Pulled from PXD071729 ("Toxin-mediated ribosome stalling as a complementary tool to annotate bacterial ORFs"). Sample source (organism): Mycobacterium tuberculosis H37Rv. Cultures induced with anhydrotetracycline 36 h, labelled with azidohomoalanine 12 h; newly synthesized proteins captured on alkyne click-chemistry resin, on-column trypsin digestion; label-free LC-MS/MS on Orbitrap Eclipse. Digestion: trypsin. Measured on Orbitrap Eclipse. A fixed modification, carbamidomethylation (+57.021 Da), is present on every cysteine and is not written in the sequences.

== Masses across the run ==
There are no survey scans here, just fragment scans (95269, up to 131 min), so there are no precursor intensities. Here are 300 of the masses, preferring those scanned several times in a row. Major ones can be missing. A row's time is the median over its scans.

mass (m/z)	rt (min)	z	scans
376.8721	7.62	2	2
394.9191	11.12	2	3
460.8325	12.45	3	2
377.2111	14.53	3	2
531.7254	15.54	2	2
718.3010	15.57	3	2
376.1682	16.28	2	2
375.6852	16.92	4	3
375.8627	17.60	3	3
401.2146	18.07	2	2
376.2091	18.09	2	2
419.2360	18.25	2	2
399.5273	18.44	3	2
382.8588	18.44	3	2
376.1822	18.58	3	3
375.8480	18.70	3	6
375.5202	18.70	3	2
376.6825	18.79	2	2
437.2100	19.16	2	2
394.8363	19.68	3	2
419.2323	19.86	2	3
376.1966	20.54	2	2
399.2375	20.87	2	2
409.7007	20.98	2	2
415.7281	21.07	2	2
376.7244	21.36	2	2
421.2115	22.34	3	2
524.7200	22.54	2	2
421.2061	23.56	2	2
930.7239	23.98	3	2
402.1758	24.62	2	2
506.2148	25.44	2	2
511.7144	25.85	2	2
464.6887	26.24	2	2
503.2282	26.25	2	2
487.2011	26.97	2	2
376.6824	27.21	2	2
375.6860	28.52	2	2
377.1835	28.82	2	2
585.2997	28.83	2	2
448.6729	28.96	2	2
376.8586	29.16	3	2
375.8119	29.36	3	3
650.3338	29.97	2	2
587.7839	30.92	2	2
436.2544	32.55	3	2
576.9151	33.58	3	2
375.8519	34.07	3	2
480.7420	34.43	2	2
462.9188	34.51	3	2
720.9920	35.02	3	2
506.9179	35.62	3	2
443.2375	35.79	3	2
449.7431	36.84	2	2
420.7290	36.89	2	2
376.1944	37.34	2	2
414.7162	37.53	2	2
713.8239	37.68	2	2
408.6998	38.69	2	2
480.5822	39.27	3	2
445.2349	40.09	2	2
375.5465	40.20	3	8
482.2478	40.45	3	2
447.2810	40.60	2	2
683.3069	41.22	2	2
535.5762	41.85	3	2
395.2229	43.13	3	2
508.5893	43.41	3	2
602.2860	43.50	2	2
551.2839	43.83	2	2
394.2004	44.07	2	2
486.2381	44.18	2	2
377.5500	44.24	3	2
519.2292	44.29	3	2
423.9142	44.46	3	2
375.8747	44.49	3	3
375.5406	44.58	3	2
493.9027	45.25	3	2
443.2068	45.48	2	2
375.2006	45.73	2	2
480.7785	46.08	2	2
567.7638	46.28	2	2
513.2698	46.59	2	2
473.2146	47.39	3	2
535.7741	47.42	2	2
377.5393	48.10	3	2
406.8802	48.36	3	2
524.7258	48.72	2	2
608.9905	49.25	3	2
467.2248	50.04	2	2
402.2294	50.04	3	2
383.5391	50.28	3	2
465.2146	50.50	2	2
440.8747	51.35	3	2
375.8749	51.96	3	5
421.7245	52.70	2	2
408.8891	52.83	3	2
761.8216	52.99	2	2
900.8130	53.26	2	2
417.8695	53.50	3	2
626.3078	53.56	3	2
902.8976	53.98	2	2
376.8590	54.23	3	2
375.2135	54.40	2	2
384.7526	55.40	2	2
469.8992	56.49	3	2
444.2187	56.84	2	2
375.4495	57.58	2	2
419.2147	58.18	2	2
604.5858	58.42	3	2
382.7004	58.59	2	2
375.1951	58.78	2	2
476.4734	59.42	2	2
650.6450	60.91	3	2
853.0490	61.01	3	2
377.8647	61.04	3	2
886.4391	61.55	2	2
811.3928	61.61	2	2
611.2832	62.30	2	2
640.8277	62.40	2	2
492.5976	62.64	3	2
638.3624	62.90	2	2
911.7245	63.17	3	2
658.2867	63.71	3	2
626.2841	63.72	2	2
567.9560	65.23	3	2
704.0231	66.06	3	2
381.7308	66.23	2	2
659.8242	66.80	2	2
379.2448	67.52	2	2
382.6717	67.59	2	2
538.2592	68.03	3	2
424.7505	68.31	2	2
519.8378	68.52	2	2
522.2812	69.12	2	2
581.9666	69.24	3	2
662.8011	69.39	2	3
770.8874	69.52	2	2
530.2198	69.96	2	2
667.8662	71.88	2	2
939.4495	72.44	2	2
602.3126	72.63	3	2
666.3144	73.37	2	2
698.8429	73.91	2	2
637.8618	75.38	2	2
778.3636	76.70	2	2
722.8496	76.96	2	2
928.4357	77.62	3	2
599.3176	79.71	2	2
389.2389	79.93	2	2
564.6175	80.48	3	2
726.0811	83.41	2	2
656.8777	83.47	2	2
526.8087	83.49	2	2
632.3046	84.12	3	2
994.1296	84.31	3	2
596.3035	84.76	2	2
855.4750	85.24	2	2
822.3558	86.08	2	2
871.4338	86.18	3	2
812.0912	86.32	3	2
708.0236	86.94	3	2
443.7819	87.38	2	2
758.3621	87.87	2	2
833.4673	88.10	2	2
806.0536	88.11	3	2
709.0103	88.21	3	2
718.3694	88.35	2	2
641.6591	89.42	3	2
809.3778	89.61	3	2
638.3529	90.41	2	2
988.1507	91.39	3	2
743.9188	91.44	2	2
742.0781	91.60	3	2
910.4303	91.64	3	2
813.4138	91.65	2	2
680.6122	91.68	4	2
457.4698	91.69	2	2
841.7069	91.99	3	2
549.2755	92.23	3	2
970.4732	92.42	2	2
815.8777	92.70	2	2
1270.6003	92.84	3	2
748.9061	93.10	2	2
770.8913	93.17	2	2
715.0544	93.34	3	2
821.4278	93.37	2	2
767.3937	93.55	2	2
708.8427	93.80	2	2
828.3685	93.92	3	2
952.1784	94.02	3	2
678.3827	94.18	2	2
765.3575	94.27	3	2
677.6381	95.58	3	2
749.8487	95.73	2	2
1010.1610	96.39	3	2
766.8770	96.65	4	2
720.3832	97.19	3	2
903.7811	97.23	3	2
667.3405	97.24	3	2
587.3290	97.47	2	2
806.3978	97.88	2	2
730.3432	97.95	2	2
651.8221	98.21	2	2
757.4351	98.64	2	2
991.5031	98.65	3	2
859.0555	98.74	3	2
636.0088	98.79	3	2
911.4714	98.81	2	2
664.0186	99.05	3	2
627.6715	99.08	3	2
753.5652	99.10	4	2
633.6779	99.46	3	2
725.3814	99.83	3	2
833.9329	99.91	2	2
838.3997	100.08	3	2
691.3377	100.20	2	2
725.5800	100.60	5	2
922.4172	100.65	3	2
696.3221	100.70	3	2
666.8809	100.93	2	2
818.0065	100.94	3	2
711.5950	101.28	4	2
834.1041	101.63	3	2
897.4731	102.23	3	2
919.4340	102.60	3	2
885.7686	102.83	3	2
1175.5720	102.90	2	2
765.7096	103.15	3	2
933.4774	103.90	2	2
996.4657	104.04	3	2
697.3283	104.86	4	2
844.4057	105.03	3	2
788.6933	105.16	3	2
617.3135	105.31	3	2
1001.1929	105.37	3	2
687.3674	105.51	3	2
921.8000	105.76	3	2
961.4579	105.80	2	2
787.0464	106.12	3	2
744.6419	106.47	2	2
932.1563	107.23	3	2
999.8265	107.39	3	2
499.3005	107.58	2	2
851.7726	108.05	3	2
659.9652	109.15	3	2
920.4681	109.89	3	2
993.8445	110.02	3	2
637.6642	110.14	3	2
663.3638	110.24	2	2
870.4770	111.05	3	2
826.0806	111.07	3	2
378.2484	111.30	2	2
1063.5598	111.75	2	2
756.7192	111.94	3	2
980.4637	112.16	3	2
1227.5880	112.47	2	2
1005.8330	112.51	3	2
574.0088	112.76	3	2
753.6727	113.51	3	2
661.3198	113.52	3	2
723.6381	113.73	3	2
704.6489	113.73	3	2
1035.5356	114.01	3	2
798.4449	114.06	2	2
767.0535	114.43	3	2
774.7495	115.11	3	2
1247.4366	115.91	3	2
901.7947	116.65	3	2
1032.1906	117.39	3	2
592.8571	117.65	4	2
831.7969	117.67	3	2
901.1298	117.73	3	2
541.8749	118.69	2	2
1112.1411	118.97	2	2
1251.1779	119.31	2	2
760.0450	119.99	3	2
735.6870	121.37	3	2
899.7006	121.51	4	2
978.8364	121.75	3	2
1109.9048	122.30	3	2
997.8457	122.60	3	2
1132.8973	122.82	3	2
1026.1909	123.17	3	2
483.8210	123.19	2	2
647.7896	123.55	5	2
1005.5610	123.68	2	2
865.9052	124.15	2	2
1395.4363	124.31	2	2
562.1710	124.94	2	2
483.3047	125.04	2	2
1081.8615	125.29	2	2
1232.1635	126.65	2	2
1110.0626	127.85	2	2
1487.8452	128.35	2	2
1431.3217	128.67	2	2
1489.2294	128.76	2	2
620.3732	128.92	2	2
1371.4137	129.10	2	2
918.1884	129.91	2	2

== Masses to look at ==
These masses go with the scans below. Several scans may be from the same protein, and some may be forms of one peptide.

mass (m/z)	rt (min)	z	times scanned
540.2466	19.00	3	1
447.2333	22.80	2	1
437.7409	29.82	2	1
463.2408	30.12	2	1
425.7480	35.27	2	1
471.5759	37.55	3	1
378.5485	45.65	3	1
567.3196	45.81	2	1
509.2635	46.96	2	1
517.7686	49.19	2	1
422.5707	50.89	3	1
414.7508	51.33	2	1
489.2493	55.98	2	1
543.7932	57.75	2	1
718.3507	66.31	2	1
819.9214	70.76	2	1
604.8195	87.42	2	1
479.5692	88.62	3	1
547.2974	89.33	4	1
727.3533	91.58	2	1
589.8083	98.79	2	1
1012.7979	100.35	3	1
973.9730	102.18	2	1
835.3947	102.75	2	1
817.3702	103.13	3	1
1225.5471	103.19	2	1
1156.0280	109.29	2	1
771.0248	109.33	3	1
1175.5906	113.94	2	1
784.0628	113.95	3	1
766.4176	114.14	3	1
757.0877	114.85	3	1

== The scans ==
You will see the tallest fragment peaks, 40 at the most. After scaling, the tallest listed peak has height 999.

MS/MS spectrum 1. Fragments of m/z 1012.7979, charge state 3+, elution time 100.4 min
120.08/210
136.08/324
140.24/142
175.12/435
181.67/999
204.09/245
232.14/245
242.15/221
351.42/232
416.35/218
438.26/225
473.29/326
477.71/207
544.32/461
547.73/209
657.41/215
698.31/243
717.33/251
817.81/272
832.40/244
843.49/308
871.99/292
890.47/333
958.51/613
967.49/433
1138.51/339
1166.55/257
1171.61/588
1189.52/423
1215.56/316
Top candidate: SNLDRDSQTGDGPDDAGYNVDWLAGAIGR picked at isotope +1, probability 90%
Protein: 2-oxoadipate dioxygenase/decarboxylase (Rv3292, P9WL01)
Peak annotations: 958.51: y9, 1171.61: y11, 544.32: y6, 175.12: y1, 1189.52: b11, 473.29: y5, 136.08: imm(Y), 843.49: y8, 232.14: y2, 242.15: LAG internal, 657.41: y7

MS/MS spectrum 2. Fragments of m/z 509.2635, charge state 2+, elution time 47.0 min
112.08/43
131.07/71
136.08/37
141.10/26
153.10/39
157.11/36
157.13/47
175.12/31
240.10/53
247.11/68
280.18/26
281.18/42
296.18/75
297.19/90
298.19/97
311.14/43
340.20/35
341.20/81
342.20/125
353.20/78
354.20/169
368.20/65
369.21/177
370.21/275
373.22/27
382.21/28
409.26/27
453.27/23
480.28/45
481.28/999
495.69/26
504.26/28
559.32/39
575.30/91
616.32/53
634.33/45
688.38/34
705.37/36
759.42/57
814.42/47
Top candidate: EQAIATMPR picked at isotope +1, probability 85%; something unlisted, probability 15%
Protein: Conserved protein (Rv1978, O53979)
Peak annotations: 575.30: y5, 759.42: y7, 240.10: b2-H2O, 311.14: b3-H2O, 157.11: y1-H2O, 688.38: y6, 175.12: y1, 504.26: y4

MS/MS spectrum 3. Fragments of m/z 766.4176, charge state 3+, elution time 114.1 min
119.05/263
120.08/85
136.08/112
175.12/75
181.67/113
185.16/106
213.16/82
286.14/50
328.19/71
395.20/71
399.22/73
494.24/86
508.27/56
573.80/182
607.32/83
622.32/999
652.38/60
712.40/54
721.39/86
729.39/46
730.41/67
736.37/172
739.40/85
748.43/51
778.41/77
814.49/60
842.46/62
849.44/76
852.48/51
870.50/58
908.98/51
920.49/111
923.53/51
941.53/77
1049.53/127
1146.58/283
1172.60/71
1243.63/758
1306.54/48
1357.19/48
Top candidate: VIDAVATSLALPPEALELTW(diox)R, probability 85%; something unlisted, probability 15%
Protein: Methyl-branched alkylpyrone synthesis polyketide synthase-like Pks11 (pks11, P9WPF3)
Peak annotations: 622.32: y10^2+, 1243.63: y10, 1146.58: y9, 573.80: y9^2+, 736.37: y5, 1049.53: y8, 920.49: y7, 185.16: a2, 494.24: y3, 739.40: b8-H2O, 607.32: y4, 213.16: b2, 941.53: b10, 849.44: y6, 175.12: y1, 399.22: b4, 395.20: PPEA internal, 328.19: b3, 652.38: b7-H2O, 870.50: b9, 852.48: b9-H2O, 923.53: b10-H2O, 286.14: DAV internal

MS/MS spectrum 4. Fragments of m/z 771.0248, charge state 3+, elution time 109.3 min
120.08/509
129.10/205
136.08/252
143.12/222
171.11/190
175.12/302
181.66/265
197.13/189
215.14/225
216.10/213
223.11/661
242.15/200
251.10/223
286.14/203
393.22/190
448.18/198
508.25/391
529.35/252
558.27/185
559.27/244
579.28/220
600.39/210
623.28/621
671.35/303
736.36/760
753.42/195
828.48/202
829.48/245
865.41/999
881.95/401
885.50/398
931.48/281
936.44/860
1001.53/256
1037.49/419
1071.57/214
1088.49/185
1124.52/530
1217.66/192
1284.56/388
Top candidate: SYSQIFSTLCSTAEIDDAFR, probability 99%
Protein: Ribonucleoside-diphosphate reductase subunit beta nrdF2 (nrdF2, P9WH71)
Peak annotations: 865.41: y7, 936.44: y8, 736.36: y6, 223.11: a2, 623.28: y5, 1124.52: y10, 120.08: imm(F), 1037.49: y9, 508.25: y4, 1284.56: y11, 175.12: y1, 136.08: imm(Y), 215.14: TL internal, 251.10: b2, 579.28: b5, 216.10: SQ internal, 242.15: QI internal, 448.18: b4-H2O, 393.22: y3, 197.13: TL-H2O internal

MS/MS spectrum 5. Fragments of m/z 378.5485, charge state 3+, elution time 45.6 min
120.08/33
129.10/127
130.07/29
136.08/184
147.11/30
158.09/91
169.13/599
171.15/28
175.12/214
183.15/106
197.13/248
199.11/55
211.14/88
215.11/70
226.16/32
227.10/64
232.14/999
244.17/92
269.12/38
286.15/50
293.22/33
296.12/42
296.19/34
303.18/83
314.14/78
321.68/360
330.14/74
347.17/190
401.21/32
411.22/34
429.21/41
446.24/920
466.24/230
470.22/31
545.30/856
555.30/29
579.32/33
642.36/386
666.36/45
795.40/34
Top candidate: LKPESLYQR, probability 90%
Protein: Phosphatidylinositol mannoside acyltransferase (patA, P9WMB5)
Peak annotations: 466.24: y3, 175.12: y1, 136.08: imm(Y), 158.09: y1-NH3, 303.18: y2, 286.15: y2-NH3, 666.36: y5, 795.40: y6, 579.32: y4
Looks chimeric with: LPVVDGR [z=2] - 211.14: b2, 232.14: y2, 347.17: y3, 446.24: y4, 545.30: y5, 642.36: y6

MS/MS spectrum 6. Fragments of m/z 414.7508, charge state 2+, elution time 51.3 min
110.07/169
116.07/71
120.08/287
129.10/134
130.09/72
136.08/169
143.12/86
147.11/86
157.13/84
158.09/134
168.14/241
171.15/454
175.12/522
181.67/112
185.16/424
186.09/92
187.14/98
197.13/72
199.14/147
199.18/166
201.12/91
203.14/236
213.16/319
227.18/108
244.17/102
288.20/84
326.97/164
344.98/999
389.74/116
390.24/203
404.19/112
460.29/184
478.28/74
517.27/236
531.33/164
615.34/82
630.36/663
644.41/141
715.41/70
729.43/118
Top candidate: VVLLNDR, probability 90%
Protein: Isopentenyl-diphosphate Delta-isomerase (idi, P9WKK5)
Peak annotations: 630.36: y5, 175.12: y1, 171.15: a2, 517.27: y4, 199.14: b2, 158.09: y1-NH3, 729.43: y6, 404.19: y3

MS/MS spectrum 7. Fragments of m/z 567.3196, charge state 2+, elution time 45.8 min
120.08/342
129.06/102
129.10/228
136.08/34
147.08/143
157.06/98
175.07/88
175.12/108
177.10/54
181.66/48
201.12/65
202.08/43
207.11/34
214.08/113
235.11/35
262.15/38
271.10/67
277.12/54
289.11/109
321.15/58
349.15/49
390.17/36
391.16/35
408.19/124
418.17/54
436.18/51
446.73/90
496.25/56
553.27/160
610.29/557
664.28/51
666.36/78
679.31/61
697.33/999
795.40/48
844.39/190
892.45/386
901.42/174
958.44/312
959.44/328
The same neutral mass as scan 5, at another charge and at about the same time. Shared peaks include scan 5's y1, y5 and y6.
Top candidate: LKPESLYQR, probability 90%
Protein: Phosphatidylinositol mannoside acyltransferase (patA, P9WMB5)
Peak annotations: 892.45: y7, 175.12: y1, 446.73: y7^2+, 666.36: y5, 795.40: y6, 136.08: imm(Y)

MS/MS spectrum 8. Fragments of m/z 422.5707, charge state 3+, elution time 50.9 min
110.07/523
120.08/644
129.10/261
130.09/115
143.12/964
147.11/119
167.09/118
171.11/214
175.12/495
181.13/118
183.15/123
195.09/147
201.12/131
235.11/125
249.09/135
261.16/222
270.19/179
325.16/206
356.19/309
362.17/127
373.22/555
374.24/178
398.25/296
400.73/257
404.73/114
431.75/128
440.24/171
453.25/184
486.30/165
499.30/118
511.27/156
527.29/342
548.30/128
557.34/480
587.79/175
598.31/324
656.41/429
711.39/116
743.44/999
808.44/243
Top candidate: GLASGHSVAIPTR, probability 99%
Protein: Probable protease II PtrBa [first part] (Oligopeptidase B) (ptrBa, P71835)
Peak annotations: 743.44: y7, 143.12: a2, 373.22: y3, 110.07: imm(H), 175.12: y1, 557.34: y5, 656.41: y6, 356.19: y3-NH3, 171.11: b2, 486.30: y4, 195.09: GH internal, 431.75: y8-H2O^2+, 548.30: y11^2+, 167.09: GH-CO internal
Looks chimeric with: TM(ox)IPPLSAAGHR [z=3] - 249.09: b2, 362.17: b3, 440.24: y4, 511.27: y5, 598.31: y6, 711.39: y7, 808.44: y8

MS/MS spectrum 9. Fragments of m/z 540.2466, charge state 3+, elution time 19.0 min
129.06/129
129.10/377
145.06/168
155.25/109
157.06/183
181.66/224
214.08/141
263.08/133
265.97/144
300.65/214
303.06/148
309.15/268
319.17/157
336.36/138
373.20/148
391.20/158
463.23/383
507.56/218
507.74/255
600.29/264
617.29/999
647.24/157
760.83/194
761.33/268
Top candidate: none found

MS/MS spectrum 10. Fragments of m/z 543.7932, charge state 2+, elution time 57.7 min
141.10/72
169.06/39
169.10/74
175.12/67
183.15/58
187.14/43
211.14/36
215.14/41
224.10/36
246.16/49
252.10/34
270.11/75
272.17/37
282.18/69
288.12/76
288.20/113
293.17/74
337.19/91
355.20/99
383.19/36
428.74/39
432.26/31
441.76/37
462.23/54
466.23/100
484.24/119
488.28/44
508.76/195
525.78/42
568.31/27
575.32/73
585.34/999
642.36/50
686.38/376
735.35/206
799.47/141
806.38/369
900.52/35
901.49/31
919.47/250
Top candidate: EGTLTPAELR, probability 99%
Protein: Dihydrolipoyllysine-residue acyltransferase component of branched-chain alpha-ketoacid dehydrogenase complex (bkdC, O06159)
Peak annotations: 585.34: y5, 686.38: y6, 799.47: y7, 484.24: b5-H2O, 288.20: y2, 288.12: b3, 270.11: b3-H2O, 293.17: y5^2+, 175.12: y1, 488.28: y4, 187.14: TL-CO internal, 215.14: TL internal, 169.06: b2-H2O, 441.76: y8-H2O^2+, 383.19: b4-H2O, 900.52: y8, 568.31: y5-NH3
Looks chimeric with: APLACLSEAR [z=2] - 169.10: b2, 246.16: y2, 282.18: b3, 462.23: y4, 575.32: y5, 735.35: y6, 806.38: y7, 919.47: y8

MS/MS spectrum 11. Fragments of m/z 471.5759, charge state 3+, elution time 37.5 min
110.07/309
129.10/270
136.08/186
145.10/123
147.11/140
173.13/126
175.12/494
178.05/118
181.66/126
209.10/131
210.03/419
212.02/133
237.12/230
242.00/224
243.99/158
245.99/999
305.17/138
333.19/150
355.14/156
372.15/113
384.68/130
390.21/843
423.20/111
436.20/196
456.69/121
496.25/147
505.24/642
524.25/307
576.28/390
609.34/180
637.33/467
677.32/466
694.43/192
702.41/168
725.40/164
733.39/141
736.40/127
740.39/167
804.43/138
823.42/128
Top candidate: ITHDGIVTADGTGR, probability 99%
Protein: Baeyer-Villiger monooxygenase (Rv3049c, I6Y2E2)
Peak annotations: 390.21: y4, 505.24: y5, 175.12: y1, 637.33: b6, 677.32: y7, 576.28: y6, 110.07: imm(H), 524.25: b5, 609.34: a6, 333.19: y3, 496.25: a5, 736.40: b7, 423.20: HDGI internal

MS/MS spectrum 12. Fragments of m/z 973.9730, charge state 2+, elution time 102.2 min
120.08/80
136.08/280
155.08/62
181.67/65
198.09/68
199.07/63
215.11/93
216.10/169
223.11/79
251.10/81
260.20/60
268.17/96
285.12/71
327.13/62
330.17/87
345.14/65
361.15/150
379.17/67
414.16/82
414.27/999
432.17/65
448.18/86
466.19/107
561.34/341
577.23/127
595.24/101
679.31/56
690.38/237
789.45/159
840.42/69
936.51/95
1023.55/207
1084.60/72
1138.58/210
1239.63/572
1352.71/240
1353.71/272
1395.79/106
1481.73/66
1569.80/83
Top candidate: YSQSEITDSFVEFPGLK, probability 99%
Protein: Methyl-branched alkylpyrone synthesis polyketide synthase-like Pks11 (pks11, P9WPF3)
Peak annotations: 414.27: y4, 1239.63: y11, 561.34: y5, 136.08: imm(Y), 1353.71: y12 13C, 1352.71: y12, 690.38: y6, 1138.58: y10, 1023.55: y9, 216.10: SQ internal, 789.45: y7, 361.15: b3-H2O, 577.23: b5-H2O, 466.19: b4, 595.24: b5, 268.17: PGL internal, 936.51: y8, 330.17: SEI internal, 448.18: b4-H2O, 251.10: b2, 120.08: imm(F), 223.11: a2, 840.42: y15-NH3^2+, 198.09: SQ-H2O internal, 379.17: b3, 432.17: SQSE internal, 345.14: QSE internal, 327.13: QSE-H2O internal, 155.08: PG internal, 260.20: y2

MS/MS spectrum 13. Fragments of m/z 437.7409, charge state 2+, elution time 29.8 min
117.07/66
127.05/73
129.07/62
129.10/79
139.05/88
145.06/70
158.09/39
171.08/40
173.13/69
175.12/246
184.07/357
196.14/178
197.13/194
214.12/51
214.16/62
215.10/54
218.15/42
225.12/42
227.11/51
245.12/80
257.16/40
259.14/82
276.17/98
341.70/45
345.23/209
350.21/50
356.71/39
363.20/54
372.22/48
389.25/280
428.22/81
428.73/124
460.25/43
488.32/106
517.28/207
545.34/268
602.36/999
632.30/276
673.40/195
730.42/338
Top candidate: GSGAGGVITR, probability 99%
Protein: Dihydrolipoyllysine-residue acyltransferase component of branched-chain alpha-ketoacid dehydrogenase complex (bkdC, O06159)
Peak annotations: 602.36: y6, 184.07: b3-H2O, 730.42: y8, 389.25: y3, 545.34: y5, 175.12: y1, 673.40: y7, 488.32: y4, 276.17: y2, 259.14: y2-NH3, 127.05: b2-H2O, 145.06: b2, 117.07: a2, 129.07: GA internal, 214.12: GGV internal, 372.22: y3-NH3, 356.71: y8-H2O^2+, 158.09: y1-NH3
Looks chimeric with: QLDGDAVR [z=2] - 345.23: y3, 460.25: y4, 517.28: y5, 632.30: y6

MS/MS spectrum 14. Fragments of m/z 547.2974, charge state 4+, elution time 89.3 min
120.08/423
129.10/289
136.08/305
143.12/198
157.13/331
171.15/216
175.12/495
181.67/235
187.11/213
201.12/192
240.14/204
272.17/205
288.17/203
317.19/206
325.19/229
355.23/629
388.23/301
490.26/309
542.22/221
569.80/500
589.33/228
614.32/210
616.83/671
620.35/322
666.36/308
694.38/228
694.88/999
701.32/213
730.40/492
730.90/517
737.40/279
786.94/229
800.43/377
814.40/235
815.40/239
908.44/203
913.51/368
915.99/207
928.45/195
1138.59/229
Top candidate: VSAVAADIAGVGSTHINHLTPR, probability 90%
Protein: 2-oxoadipate dioxygenase/decarboxylase (Rv3292, P9WL01)
Peak annotations: 694.88: y13^2+, 616.83: y11^2+, 730.90: y14^2+ 13C, 175.12: y1, 730.40: y14^2+, 666.36: y12^2+, 737.40: y6, 786.94: y15^2+, 187.11: b2, 614.32: b7, 272.17: y2, 240.14: b3-H2O

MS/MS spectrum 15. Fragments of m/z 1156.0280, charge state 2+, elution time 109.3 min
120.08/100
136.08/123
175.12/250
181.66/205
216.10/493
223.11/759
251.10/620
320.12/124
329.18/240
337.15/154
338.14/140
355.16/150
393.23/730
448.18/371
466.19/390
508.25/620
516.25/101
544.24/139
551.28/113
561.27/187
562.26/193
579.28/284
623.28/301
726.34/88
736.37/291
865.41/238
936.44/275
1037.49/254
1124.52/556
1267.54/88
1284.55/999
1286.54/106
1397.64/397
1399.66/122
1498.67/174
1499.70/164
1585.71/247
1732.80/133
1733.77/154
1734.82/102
The same neutral mass as scan 4, in a different charge state and at about the same time. Recurring here: scan 4's y4, y5, y6, y7, y8, y9, y10 and y11.
Top candidate: SYSQIFSTLCSTAEIDDAFR, probability 99%
Protein: Ribonucleoside-diphosphate reductase subunit beta nrdF2 (nrdF2, P9WH71)
Peak annotations: 1284.55: y11, 223.11: a2, 393.23: y3, 251.10: b2, 508.25: y4, 1124.52: y10, 216.10: SQ internal, 1397.64: y12, 466.19: b4, 448.18: b4-H2O, 623.28: y5, 736.37: y6, 579.28: b5, 936.44: y8, 1037.49: y9, 175.12: y1, 1585.71: y14, 329.18: SQI internal, 865.41: y7, 561.27: b5-H2O, 338.14: b3, 1732.80: y15, 320.12: b3-H2O, 136.08: imm(Y), 551.28: a5, 120.08: imm(F), 726.34: b6, 1267.54: y11-NH3

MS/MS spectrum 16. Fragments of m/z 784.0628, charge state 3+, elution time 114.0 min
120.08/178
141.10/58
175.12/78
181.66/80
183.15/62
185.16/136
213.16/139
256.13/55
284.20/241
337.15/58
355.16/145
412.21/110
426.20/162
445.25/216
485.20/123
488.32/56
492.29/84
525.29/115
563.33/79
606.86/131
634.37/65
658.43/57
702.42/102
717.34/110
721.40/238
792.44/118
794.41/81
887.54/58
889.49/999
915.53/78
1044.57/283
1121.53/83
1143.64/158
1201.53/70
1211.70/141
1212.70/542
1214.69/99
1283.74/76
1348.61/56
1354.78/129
Top candidate: GGDPSAPIVYEDFLPASAAGIFR, probability 99%
Protein: 2-oxoadipate dioxygenase/decarboxylase (Rv3292, P9WL01)
Peak annotations: 889.49: y9, 721.40: y7, 445.25: y9^2+, 120.08: imm(F), 485.20: b6, 792.44: y8, 717.34: PIVYED internal, 492.29: y4, 794.41: b9, 563.33: y5, 175.12: y1, 1201.53: b12, 634.37: y6, 1348.61: b13, 256.13: PSA internal
Looks chimeric with: VLAAPDLEVVALLSR [z=2] - 213.16: b2, 284.20: b3, 488.32: y4, 658.43: y6, 1211.70: y11

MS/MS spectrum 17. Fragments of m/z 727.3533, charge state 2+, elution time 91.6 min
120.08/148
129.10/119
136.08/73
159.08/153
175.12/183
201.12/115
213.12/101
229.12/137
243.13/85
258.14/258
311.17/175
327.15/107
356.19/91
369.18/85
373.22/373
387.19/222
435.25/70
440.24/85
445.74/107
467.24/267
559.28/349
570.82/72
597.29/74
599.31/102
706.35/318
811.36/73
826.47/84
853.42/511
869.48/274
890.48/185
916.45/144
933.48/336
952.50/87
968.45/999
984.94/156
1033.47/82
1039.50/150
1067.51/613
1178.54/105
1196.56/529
Top candidate: TGVEVDFFGEPTR, probability 99%
Protein: Phosphatidylinositol mannoside acyltransferase (patA, P9WMB5)
Peak annotations: 968.45: y8, 1067.51: y9, 1196.56: y10, 853.42: y7, 373.22: y3, 559.28: y5, 706.35: y6, 258.14: b3, 387.19: b4, 175.12: y1, 159.08: b2, 120.08: imm(F), 229.12: VE internal, 201.12: VE-CO internal, 1178.54: b11, 356.19: y3-NH3, 369.18: b4-H2O

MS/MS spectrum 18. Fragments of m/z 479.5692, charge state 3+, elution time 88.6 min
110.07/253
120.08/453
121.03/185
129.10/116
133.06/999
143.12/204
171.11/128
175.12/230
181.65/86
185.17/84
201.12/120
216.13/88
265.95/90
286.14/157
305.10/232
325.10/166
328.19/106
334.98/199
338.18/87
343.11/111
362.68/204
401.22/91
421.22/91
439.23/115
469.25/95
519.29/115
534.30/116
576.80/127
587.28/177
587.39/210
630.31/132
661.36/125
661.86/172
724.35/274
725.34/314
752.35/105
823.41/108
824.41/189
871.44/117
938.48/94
Top candidate: unidentified

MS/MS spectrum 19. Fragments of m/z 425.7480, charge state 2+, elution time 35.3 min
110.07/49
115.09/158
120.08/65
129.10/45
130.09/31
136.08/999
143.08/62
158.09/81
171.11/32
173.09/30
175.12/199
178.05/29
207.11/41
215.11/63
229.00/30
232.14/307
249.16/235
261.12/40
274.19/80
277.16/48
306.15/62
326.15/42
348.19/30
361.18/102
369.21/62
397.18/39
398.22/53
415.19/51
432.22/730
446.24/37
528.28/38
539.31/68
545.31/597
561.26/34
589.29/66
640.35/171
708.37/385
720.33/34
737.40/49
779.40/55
Top candidate: LPTINHR, probability 90%
Protein: Phosphatidylinositol mannoside acyltransferase (patA, P9WMB5)
Peak annotations: 175.12: y1, 640.35: y5, 158.09: y1-NH3, 539.31: y4, 369.21: y6^2+, 737.40: y6, 110.07: imm(H)
Looks chimeric with: AAYLAEGR [z=2] - 143.08: b2, 232.14: y2, 306.15: b3, 361.18: y3, 432.22: y4, 545.31: y5, 708.37: y6, 779.40: y7

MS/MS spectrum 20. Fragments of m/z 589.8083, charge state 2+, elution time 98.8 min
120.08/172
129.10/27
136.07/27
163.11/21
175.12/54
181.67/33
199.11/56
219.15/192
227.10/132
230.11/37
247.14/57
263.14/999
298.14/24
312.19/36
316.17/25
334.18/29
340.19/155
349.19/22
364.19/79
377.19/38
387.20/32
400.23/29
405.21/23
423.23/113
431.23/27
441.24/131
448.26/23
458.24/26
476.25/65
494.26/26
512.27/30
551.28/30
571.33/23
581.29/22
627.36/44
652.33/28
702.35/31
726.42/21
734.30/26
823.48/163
Top candidate: FVSAAPEITPF, probability 99%
Protein: Dihydrolipoyllysine-residue acyltransferase component of branched-chain alpha-ketoacid dehydrogenase complex (bkdC, O06159)
Peak annotations: 263.14: y2, 219.15: a2, 120.08: imm(F), 340.19: PEI internal, 227.10: PE internal, 441.24: PEIT internal, 364.19: y3, 476.25: b5, 247.14: b2, 199.11: TP internal, 230.11: SAA internal, 312.19: ITP internal, 387.20: b4-H2O, 702.35: b7, 334.18: b3, 458.24: b5-H2O, 316.17: b3-H2O, 298.14: APE internal, 448.26: a5, 405.21: b4, 581.29: precursor-NH3^2+

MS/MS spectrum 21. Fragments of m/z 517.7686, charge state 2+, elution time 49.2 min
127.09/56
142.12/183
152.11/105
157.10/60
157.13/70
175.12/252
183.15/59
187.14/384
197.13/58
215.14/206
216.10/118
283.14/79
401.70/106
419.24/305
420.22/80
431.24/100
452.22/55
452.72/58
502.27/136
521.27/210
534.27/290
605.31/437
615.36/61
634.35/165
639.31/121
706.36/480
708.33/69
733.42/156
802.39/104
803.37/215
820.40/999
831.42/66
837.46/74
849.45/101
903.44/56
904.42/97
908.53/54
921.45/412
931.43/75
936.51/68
Top candidate: LTNTADMIR, probability 99%
Protein: Ribonucleoside-diphosphate reductase subunit beta nrdF2 (nrdF2, P9WH71)
Peak annotations: 820.40: y7, 706.36: y6, 605.31: y5, 921.45: y8, 187.14: a2, 419.24: y3, 534.27: y4, 175.12: y1, 803.37: y7-NH3, 215.14: b2, 216.10: TN internal, 401.70: y7-H2O^2+, 802.39: y7-H2O, 904.42: y8-NH3, 197.13: b2-H2O, 452.72: y8-H2O^2+ 13C, 903.44: y8-H2O, 452.22: y8-H2O^2+

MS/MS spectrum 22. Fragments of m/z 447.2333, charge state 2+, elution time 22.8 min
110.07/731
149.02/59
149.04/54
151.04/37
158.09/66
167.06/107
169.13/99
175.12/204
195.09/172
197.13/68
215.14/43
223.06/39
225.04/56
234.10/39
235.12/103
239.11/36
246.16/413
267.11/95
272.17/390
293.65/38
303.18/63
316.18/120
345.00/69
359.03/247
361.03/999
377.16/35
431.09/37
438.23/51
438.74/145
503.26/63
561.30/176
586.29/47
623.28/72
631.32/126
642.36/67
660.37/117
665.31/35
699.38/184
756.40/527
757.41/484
Top candidate: HGGPEQLR, probability 99%
Protein: Phosphatidylinositol mannoside acyltransferase (patA, P9WMB5)
Peak annotations: 110.07: imm(H), 756.40: y7, 175.12: y1, 699.38: y6, 195.09: b2, 642.36: y5, 158.09: y1-NH3, 438.23: precursor-H2O^2+, 234.10: b3-H2O

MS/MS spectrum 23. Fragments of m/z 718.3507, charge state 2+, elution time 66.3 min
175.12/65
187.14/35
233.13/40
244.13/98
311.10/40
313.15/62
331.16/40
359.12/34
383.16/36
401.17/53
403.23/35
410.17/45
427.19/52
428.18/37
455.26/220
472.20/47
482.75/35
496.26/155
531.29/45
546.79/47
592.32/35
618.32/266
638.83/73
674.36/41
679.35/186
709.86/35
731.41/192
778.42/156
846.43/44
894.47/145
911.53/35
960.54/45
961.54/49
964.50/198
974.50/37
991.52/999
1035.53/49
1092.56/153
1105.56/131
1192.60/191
Top candidate: DDIGAWVSHPGGPK, probability 99%
Protein: Methyl-branched alkylpyrone synthesis polyketide synthase-like Pks11 (pks11, P9WPF3)
Peak annotations: 455.26: y5, 964.50: y9, 679.35: y7, 778.42: y8, 1092.56: y11, 401.17: b4, 1035.53: y10, 546.79: y11^2+, 472.20: b5, 383.16: b4-H2O, 482.75: y9^2+, 592.32: y6
Looks chimeric with: SGVSNPYLSQVER [z=2] - 175.12: y1, 244.13: b3, 331.16: b4, 403.23: y3, 531.29: y4, 618.32: y5, 731.41: y6, 894.47: y7, 991.52: y8, 1105.56: y9, 1192.60: y10

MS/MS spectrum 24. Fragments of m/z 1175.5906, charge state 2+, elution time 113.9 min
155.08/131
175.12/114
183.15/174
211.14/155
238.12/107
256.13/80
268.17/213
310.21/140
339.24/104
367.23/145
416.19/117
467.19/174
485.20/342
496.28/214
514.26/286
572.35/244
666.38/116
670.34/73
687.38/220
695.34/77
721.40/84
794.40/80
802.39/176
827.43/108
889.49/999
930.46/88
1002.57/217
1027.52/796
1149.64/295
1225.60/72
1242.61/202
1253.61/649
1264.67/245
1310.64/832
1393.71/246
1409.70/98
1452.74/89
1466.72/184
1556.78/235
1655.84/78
The same neutral mass as scan 16, in a different charge state and at about the same time. Recurring here: scan 16's b6, b9, y1, y7 and y9.
Top candidate: GGDPSAPIVYEDFLPASAAGIFR, probability 90%
Protein: 2-oxoadipate dioxygenase/decarboxylase (Rv3292, P9WL01)
Peak annotations: 889.49: y9, 485.20: b6, 1149.64: y11, 1393.71: y13, 1264.67: y12, 1556.78: y14, 1002.57: y10, 467.19: b6-H2O, 310.21: PIV internal, 175.12: y1, 238.12: PSA-H2O internal, 721.40: y7, 794.40: b9, 256.13: PSA internal, 1655.84: y15, 695.34: b8
Looks chimeric with: VLNNPTTSPFGNPIPGLVELGVGPEPGADDANLVR [z=3] - 572.35: y5, 687.38: y6, 827.43: b8, 930.46: y9, 1027.52: y10, 1242.61: b12, 1253.61: y12, 1310.64: y13, 1409.70: y14, 1452.74: b14, 1466.72: y15

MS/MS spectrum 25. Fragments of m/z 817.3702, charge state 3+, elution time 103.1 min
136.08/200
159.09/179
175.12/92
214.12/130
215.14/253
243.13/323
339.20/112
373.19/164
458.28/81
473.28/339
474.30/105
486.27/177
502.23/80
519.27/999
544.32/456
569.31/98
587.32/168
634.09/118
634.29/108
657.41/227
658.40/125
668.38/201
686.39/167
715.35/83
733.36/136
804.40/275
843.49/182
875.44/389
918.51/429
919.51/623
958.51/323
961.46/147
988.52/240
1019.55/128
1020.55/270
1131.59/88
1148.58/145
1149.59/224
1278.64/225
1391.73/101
Top candidate: DSQTGDGPDDAGYNVDWLAGAIGR, probability 90%
Protein: 2-oxoadipate dioxygenase/decarboxylase (Rv3292, P9WL01)
Peak annotations: 544.32: y6, 473.28: y5, 958.51: y9, 657.41: y7, 136.08: imm(Y), 843.49: y8, 159.09: imm(W), 175.12: y1

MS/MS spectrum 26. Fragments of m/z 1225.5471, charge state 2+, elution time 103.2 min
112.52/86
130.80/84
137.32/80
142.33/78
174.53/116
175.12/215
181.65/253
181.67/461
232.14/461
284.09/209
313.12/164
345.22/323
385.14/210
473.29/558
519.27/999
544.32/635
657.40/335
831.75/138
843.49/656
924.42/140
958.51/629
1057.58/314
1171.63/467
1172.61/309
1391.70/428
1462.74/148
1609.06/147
The same neutral mass as scan 25, at another charge and at about the same time. Shared peaks include scan 25's y1, y5, y6, y7, y8 and y9.
Top candidate: DSQTGDGPDDAGYNVDWLAGAIGR, probability 99%
Protein: 2-oxoadipate dioxygenase/decarboxylase (Rv3292, P9WL01)
Peak annotations: 843.49: y8, 544.32: y6, 958.51: y9, 473.29: y5, 1171.63: y11, 232.14: y2, 1391.70: y13, 657.40: y7, 345.22: y3, 1057.58: y10, 175.12: y1, 385.14: DGPD internal, 313.12: b3-H2O, 1462.74: y14

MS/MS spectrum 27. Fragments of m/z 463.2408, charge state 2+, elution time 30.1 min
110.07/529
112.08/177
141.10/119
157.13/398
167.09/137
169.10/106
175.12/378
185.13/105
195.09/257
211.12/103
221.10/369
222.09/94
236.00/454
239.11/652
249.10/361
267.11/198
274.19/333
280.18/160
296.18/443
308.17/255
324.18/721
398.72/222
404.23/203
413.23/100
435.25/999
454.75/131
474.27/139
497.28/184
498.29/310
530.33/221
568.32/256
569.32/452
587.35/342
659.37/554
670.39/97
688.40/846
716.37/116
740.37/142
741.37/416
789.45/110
Top candidate: EHEEIIR, probability 99%
Protein: Methyl-branched alkylpyrone synthesis polyketide synthase-like Pks11 (pks11, P9WPF3)
Peak annotations: 239.11: a2, 659.37: y5, 110.07: imm(H), 175.12: y1, 249.10: b2-H2O, 398.72: y6^2+, 530.33: y4, 267.11: b2

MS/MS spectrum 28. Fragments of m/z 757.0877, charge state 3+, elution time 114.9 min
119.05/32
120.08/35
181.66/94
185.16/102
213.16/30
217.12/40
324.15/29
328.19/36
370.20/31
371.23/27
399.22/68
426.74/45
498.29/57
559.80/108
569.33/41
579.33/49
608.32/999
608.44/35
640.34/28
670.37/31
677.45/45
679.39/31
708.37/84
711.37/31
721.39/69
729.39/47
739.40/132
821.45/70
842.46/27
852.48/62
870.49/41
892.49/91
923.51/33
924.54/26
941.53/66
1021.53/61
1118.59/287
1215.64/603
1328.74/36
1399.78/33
Relative to scan 3, this peptide measures about 27.99 Da lighter. Recurring here: that scan's b2, b3, b4, b9 and b10. Shifted by that mass: scan 3's y4 to 579.33, y5 to 708.37, y6 to 821.45, y7 to 892.49, y8 to 1021.53.
Top candidate: VIDAVATSLALPPEALELTW(kyn)R, probability 85%; something unlisted, probability 15%
Protein: Methyl-branched alkylpyrone synthesis polyketide synthase-like Pks11 (pks11, P9WPF3)
Peak annotations: 608.32: y10^2+, 1215.64: y10, 1118.59: y9, 739.40: b8-H2O, 559.80: y9^2+, 185.16: a2, 892.49: y7, 708.37: y5, 821.45: y6, 399.22: b4, 941.53: b10, 852.48: b9-H2O, 1021.53: y8, 498.29: b5, 579.33: y4, 569.33: b6, 870.49: b9, 1328.74: y11, 328.19: b3, 923.51: b10-H2O, 1399.78: y12, 670.37: b7, 213.16: b2, 324.15: PPE internal, 842.46: y15-NH3^2+

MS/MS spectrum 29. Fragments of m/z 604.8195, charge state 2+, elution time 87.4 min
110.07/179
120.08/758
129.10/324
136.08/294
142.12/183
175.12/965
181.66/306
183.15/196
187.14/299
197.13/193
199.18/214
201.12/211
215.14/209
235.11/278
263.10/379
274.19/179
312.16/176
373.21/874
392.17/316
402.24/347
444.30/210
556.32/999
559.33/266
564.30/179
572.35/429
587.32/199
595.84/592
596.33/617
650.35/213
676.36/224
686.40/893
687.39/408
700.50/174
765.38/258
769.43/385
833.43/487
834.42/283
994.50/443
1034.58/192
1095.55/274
Top candidate: LTGNFW(kyn)LPEK, probability 40%; something unlisted, probability 60%
Protein: Ribonucleoside-diphosphate reductase subunit beta nrdF2 (nrdF2, P9WH71) (or a close relative), if the peptide is right
Peak annotations: 373.21: y3, 120.08: imm(F), 994.50: y8, 129.10: y1-H2O, 187.14: a2, 1095.55: y9, 676.36: y5, 215.14: b2, 197.13: b2-H2O

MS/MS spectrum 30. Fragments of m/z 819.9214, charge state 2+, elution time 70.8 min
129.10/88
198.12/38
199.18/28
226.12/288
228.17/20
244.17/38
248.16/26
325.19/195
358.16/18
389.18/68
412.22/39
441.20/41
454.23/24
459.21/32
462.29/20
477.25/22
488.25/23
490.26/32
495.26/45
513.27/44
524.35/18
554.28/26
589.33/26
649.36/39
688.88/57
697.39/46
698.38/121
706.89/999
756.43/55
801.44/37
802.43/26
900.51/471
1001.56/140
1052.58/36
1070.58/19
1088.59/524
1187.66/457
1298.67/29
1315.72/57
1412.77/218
Top candidate: ILNSSTYYPAVADPK, probability 60%; something unlisted, probability 40%
Protein: Baeyer-Villiger monooxygenase (Rv3049c, I6Y2E2), if the peptide is right
Peak annotations: 129.10: y1-H2O, 697.39: y7, 412.22: y4-H2O, 244.17: y2, 199.18: a2, 554.28: y10-NH3^2+
Looks chimeric with: KVPQVSTPTLVEVSR [z=2] - 228.17: b2, 490.26: y4, 589.33: y5, 900.51: y8, 1001.56: y9, 1088.59: y10, 1187.66: y11, 1315.72: y12, 1412.77: y13

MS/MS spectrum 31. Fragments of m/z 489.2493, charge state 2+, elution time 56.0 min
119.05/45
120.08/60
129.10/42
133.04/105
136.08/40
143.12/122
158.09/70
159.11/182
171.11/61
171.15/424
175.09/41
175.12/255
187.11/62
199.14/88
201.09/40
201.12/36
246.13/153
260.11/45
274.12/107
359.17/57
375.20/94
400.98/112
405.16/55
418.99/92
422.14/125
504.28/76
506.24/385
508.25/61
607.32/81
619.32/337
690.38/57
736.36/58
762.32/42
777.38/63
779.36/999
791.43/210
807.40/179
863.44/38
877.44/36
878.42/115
Top candidate: VVCLMAER, probability 99%
Protein: Phosphatidylinositol mannoside acyltransferase (patA, P9WMB5)
Peak annotations: 779.36: y6, 171.15: a2, 506.24: y4, 619.32: y5, 175.12: y1, 246.13: CL-CO internal, 878.42: y7, 274.12: CL internal, 133.04: imm(C(cam)), 375.20: y3, 199.14: b2, 158.09: y1-NH3, 359.17: b3, 405.16: CLM internal, 260.11: VC internal, 762.32: y6-NH3, 201.09: AE internal

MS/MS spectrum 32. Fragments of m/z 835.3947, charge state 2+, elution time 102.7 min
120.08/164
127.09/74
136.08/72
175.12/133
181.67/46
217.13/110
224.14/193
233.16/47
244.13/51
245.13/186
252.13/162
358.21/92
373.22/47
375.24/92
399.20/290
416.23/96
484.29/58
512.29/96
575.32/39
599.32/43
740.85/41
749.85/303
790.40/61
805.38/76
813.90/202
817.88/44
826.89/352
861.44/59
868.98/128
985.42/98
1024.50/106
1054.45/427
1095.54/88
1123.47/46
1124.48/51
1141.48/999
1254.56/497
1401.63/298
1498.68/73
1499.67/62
Top candidate: TATDWAYAAGWMAVR, probability 85%; something unlisted, probability 15%
Protein: Phosphatidylinositol mannoside acyltransferase (patA, P9WMB5)
Peak annotations: 826.89: precursor-NH3^2+, 175.12: y1, 1024.50: y9, 1095.54: y10, 136.08: imm(Y), 790.40: y7, 861.44: y8

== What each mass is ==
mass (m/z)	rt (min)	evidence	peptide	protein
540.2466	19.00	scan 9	unknown	-
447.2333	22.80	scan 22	HGGPEQLR	patA
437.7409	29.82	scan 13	GSGAGGVITR	bkdC
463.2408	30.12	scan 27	EHEEIIR	pks11
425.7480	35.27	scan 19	LPTINHR	patA
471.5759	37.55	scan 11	ITHDGIVTADGTGR	Baeyer-Villiger monooxygenase (I6Y2E2)
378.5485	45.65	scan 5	LKPESLYQR	patA
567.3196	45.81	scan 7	LKPESLYQR	patA
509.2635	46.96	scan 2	EQAIATMPR picked at isotope +1	Conserved protein (O53979)
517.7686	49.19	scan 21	LTNTADMIR	nrdF2
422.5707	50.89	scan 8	GLASGHSVAIPTR	ptrBa
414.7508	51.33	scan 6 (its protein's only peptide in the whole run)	VVLLNDR	idi (rests on one peptide)
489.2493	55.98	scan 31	VVCLMAER	patA
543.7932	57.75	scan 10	EGTLTPAELR	bkdC
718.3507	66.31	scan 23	DDIGAWVSHPGGPK	pks11
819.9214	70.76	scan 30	ILNSSTYYPAVADPK (uncertain)	Baeyer-Villiger monooxygenase (I6Y2E2), if the peptide is right
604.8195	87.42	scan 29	LTGNFW(kyn)LPEK (only a guess)	nrdF2 (or a close relative), if the peptide is right
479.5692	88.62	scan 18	unknown	-
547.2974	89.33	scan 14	VSAVAADIAGVGSTHINHLTPR	Rv3292
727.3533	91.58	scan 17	TGVEVDFFGEPTR	patA
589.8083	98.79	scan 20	FVSAAPEITPF	bkdC
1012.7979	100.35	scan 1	SNLDRDSQTGDGPDDAGYNVDWLAGAIGR picked at isotope +1	Rv3292
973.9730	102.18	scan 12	YSQSEITDSFVEFPGLK	pks11
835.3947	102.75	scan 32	TATDWAYAAGWMAVR	patA
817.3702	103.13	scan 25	DSQTGDGPDDAGYNVDWLAGAIGR	Rv3292
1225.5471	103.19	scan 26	DSQTGDGPDDAGYNVDWLAGAIGR	Rv3292
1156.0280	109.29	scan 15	SYSQIFSTLCSTAEIDDAFR	nrdF2
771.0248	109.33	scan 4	SYSQIFSTLCSTAEIDDAFR	nrdF2
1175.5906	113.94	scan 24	GGDPSAPIVYEDFLPASAAGIFR	Rv3292
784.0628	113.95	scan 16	GGDPSAPIVYEDFLPASAAGIFR	Rv3292
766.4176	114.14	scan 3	VIDAVATSLALPPEALELTW(diox)R	pks11
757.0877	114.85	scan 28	VIDAVATSLALPPEALELTW(kyn)R	pks11

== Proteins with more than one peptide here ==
- Scans 1, 14, 16, 24, 25 and 26: 4 peptides of 2-oxoadipate dioxygenase/decarboxylase (Rv3292, P9WL01). These scans cover residues 208-229 and 346-397 of its 415 residues.
- Scans 3, 12, 23, 27 and 28: 4 peptides of Methyl-branched alkylpyrone synthesis polyketide synthase-like Pks11 (pks11, P9WPF3). These scans cover residues 16-39 and 269-303 of its 353 residues.
- Scans 4, 15 and 21: 2 peptides of Ribonucleoside-diphosphate reductase subunit beta nrdF2 (nrdF2, P9WH71). These scans cover residues 109-128 and 183-191 of its 324 residues. Scan 29 may belong here too.
- Scans 5, 7, 17, 19, 22, 31 and 32: 6 peptides of Phosphatidylinositol mannoside acyltransferase (patA, P9WMB5). These scans cover residues 21-35, 56-63, 99-105, 162-170, 205-212 and 217-229 of its 316 residues.
- Scans 10, 13 and 20: 3 peptides of Dihydrolipoyllysine-residue acyltransferase component of branched-chain alpha-ketoacid dehydrogenase complex (bkdC, O06159). These scans cover residues 141-150, 209-219 and 296-305 of its 393 residues.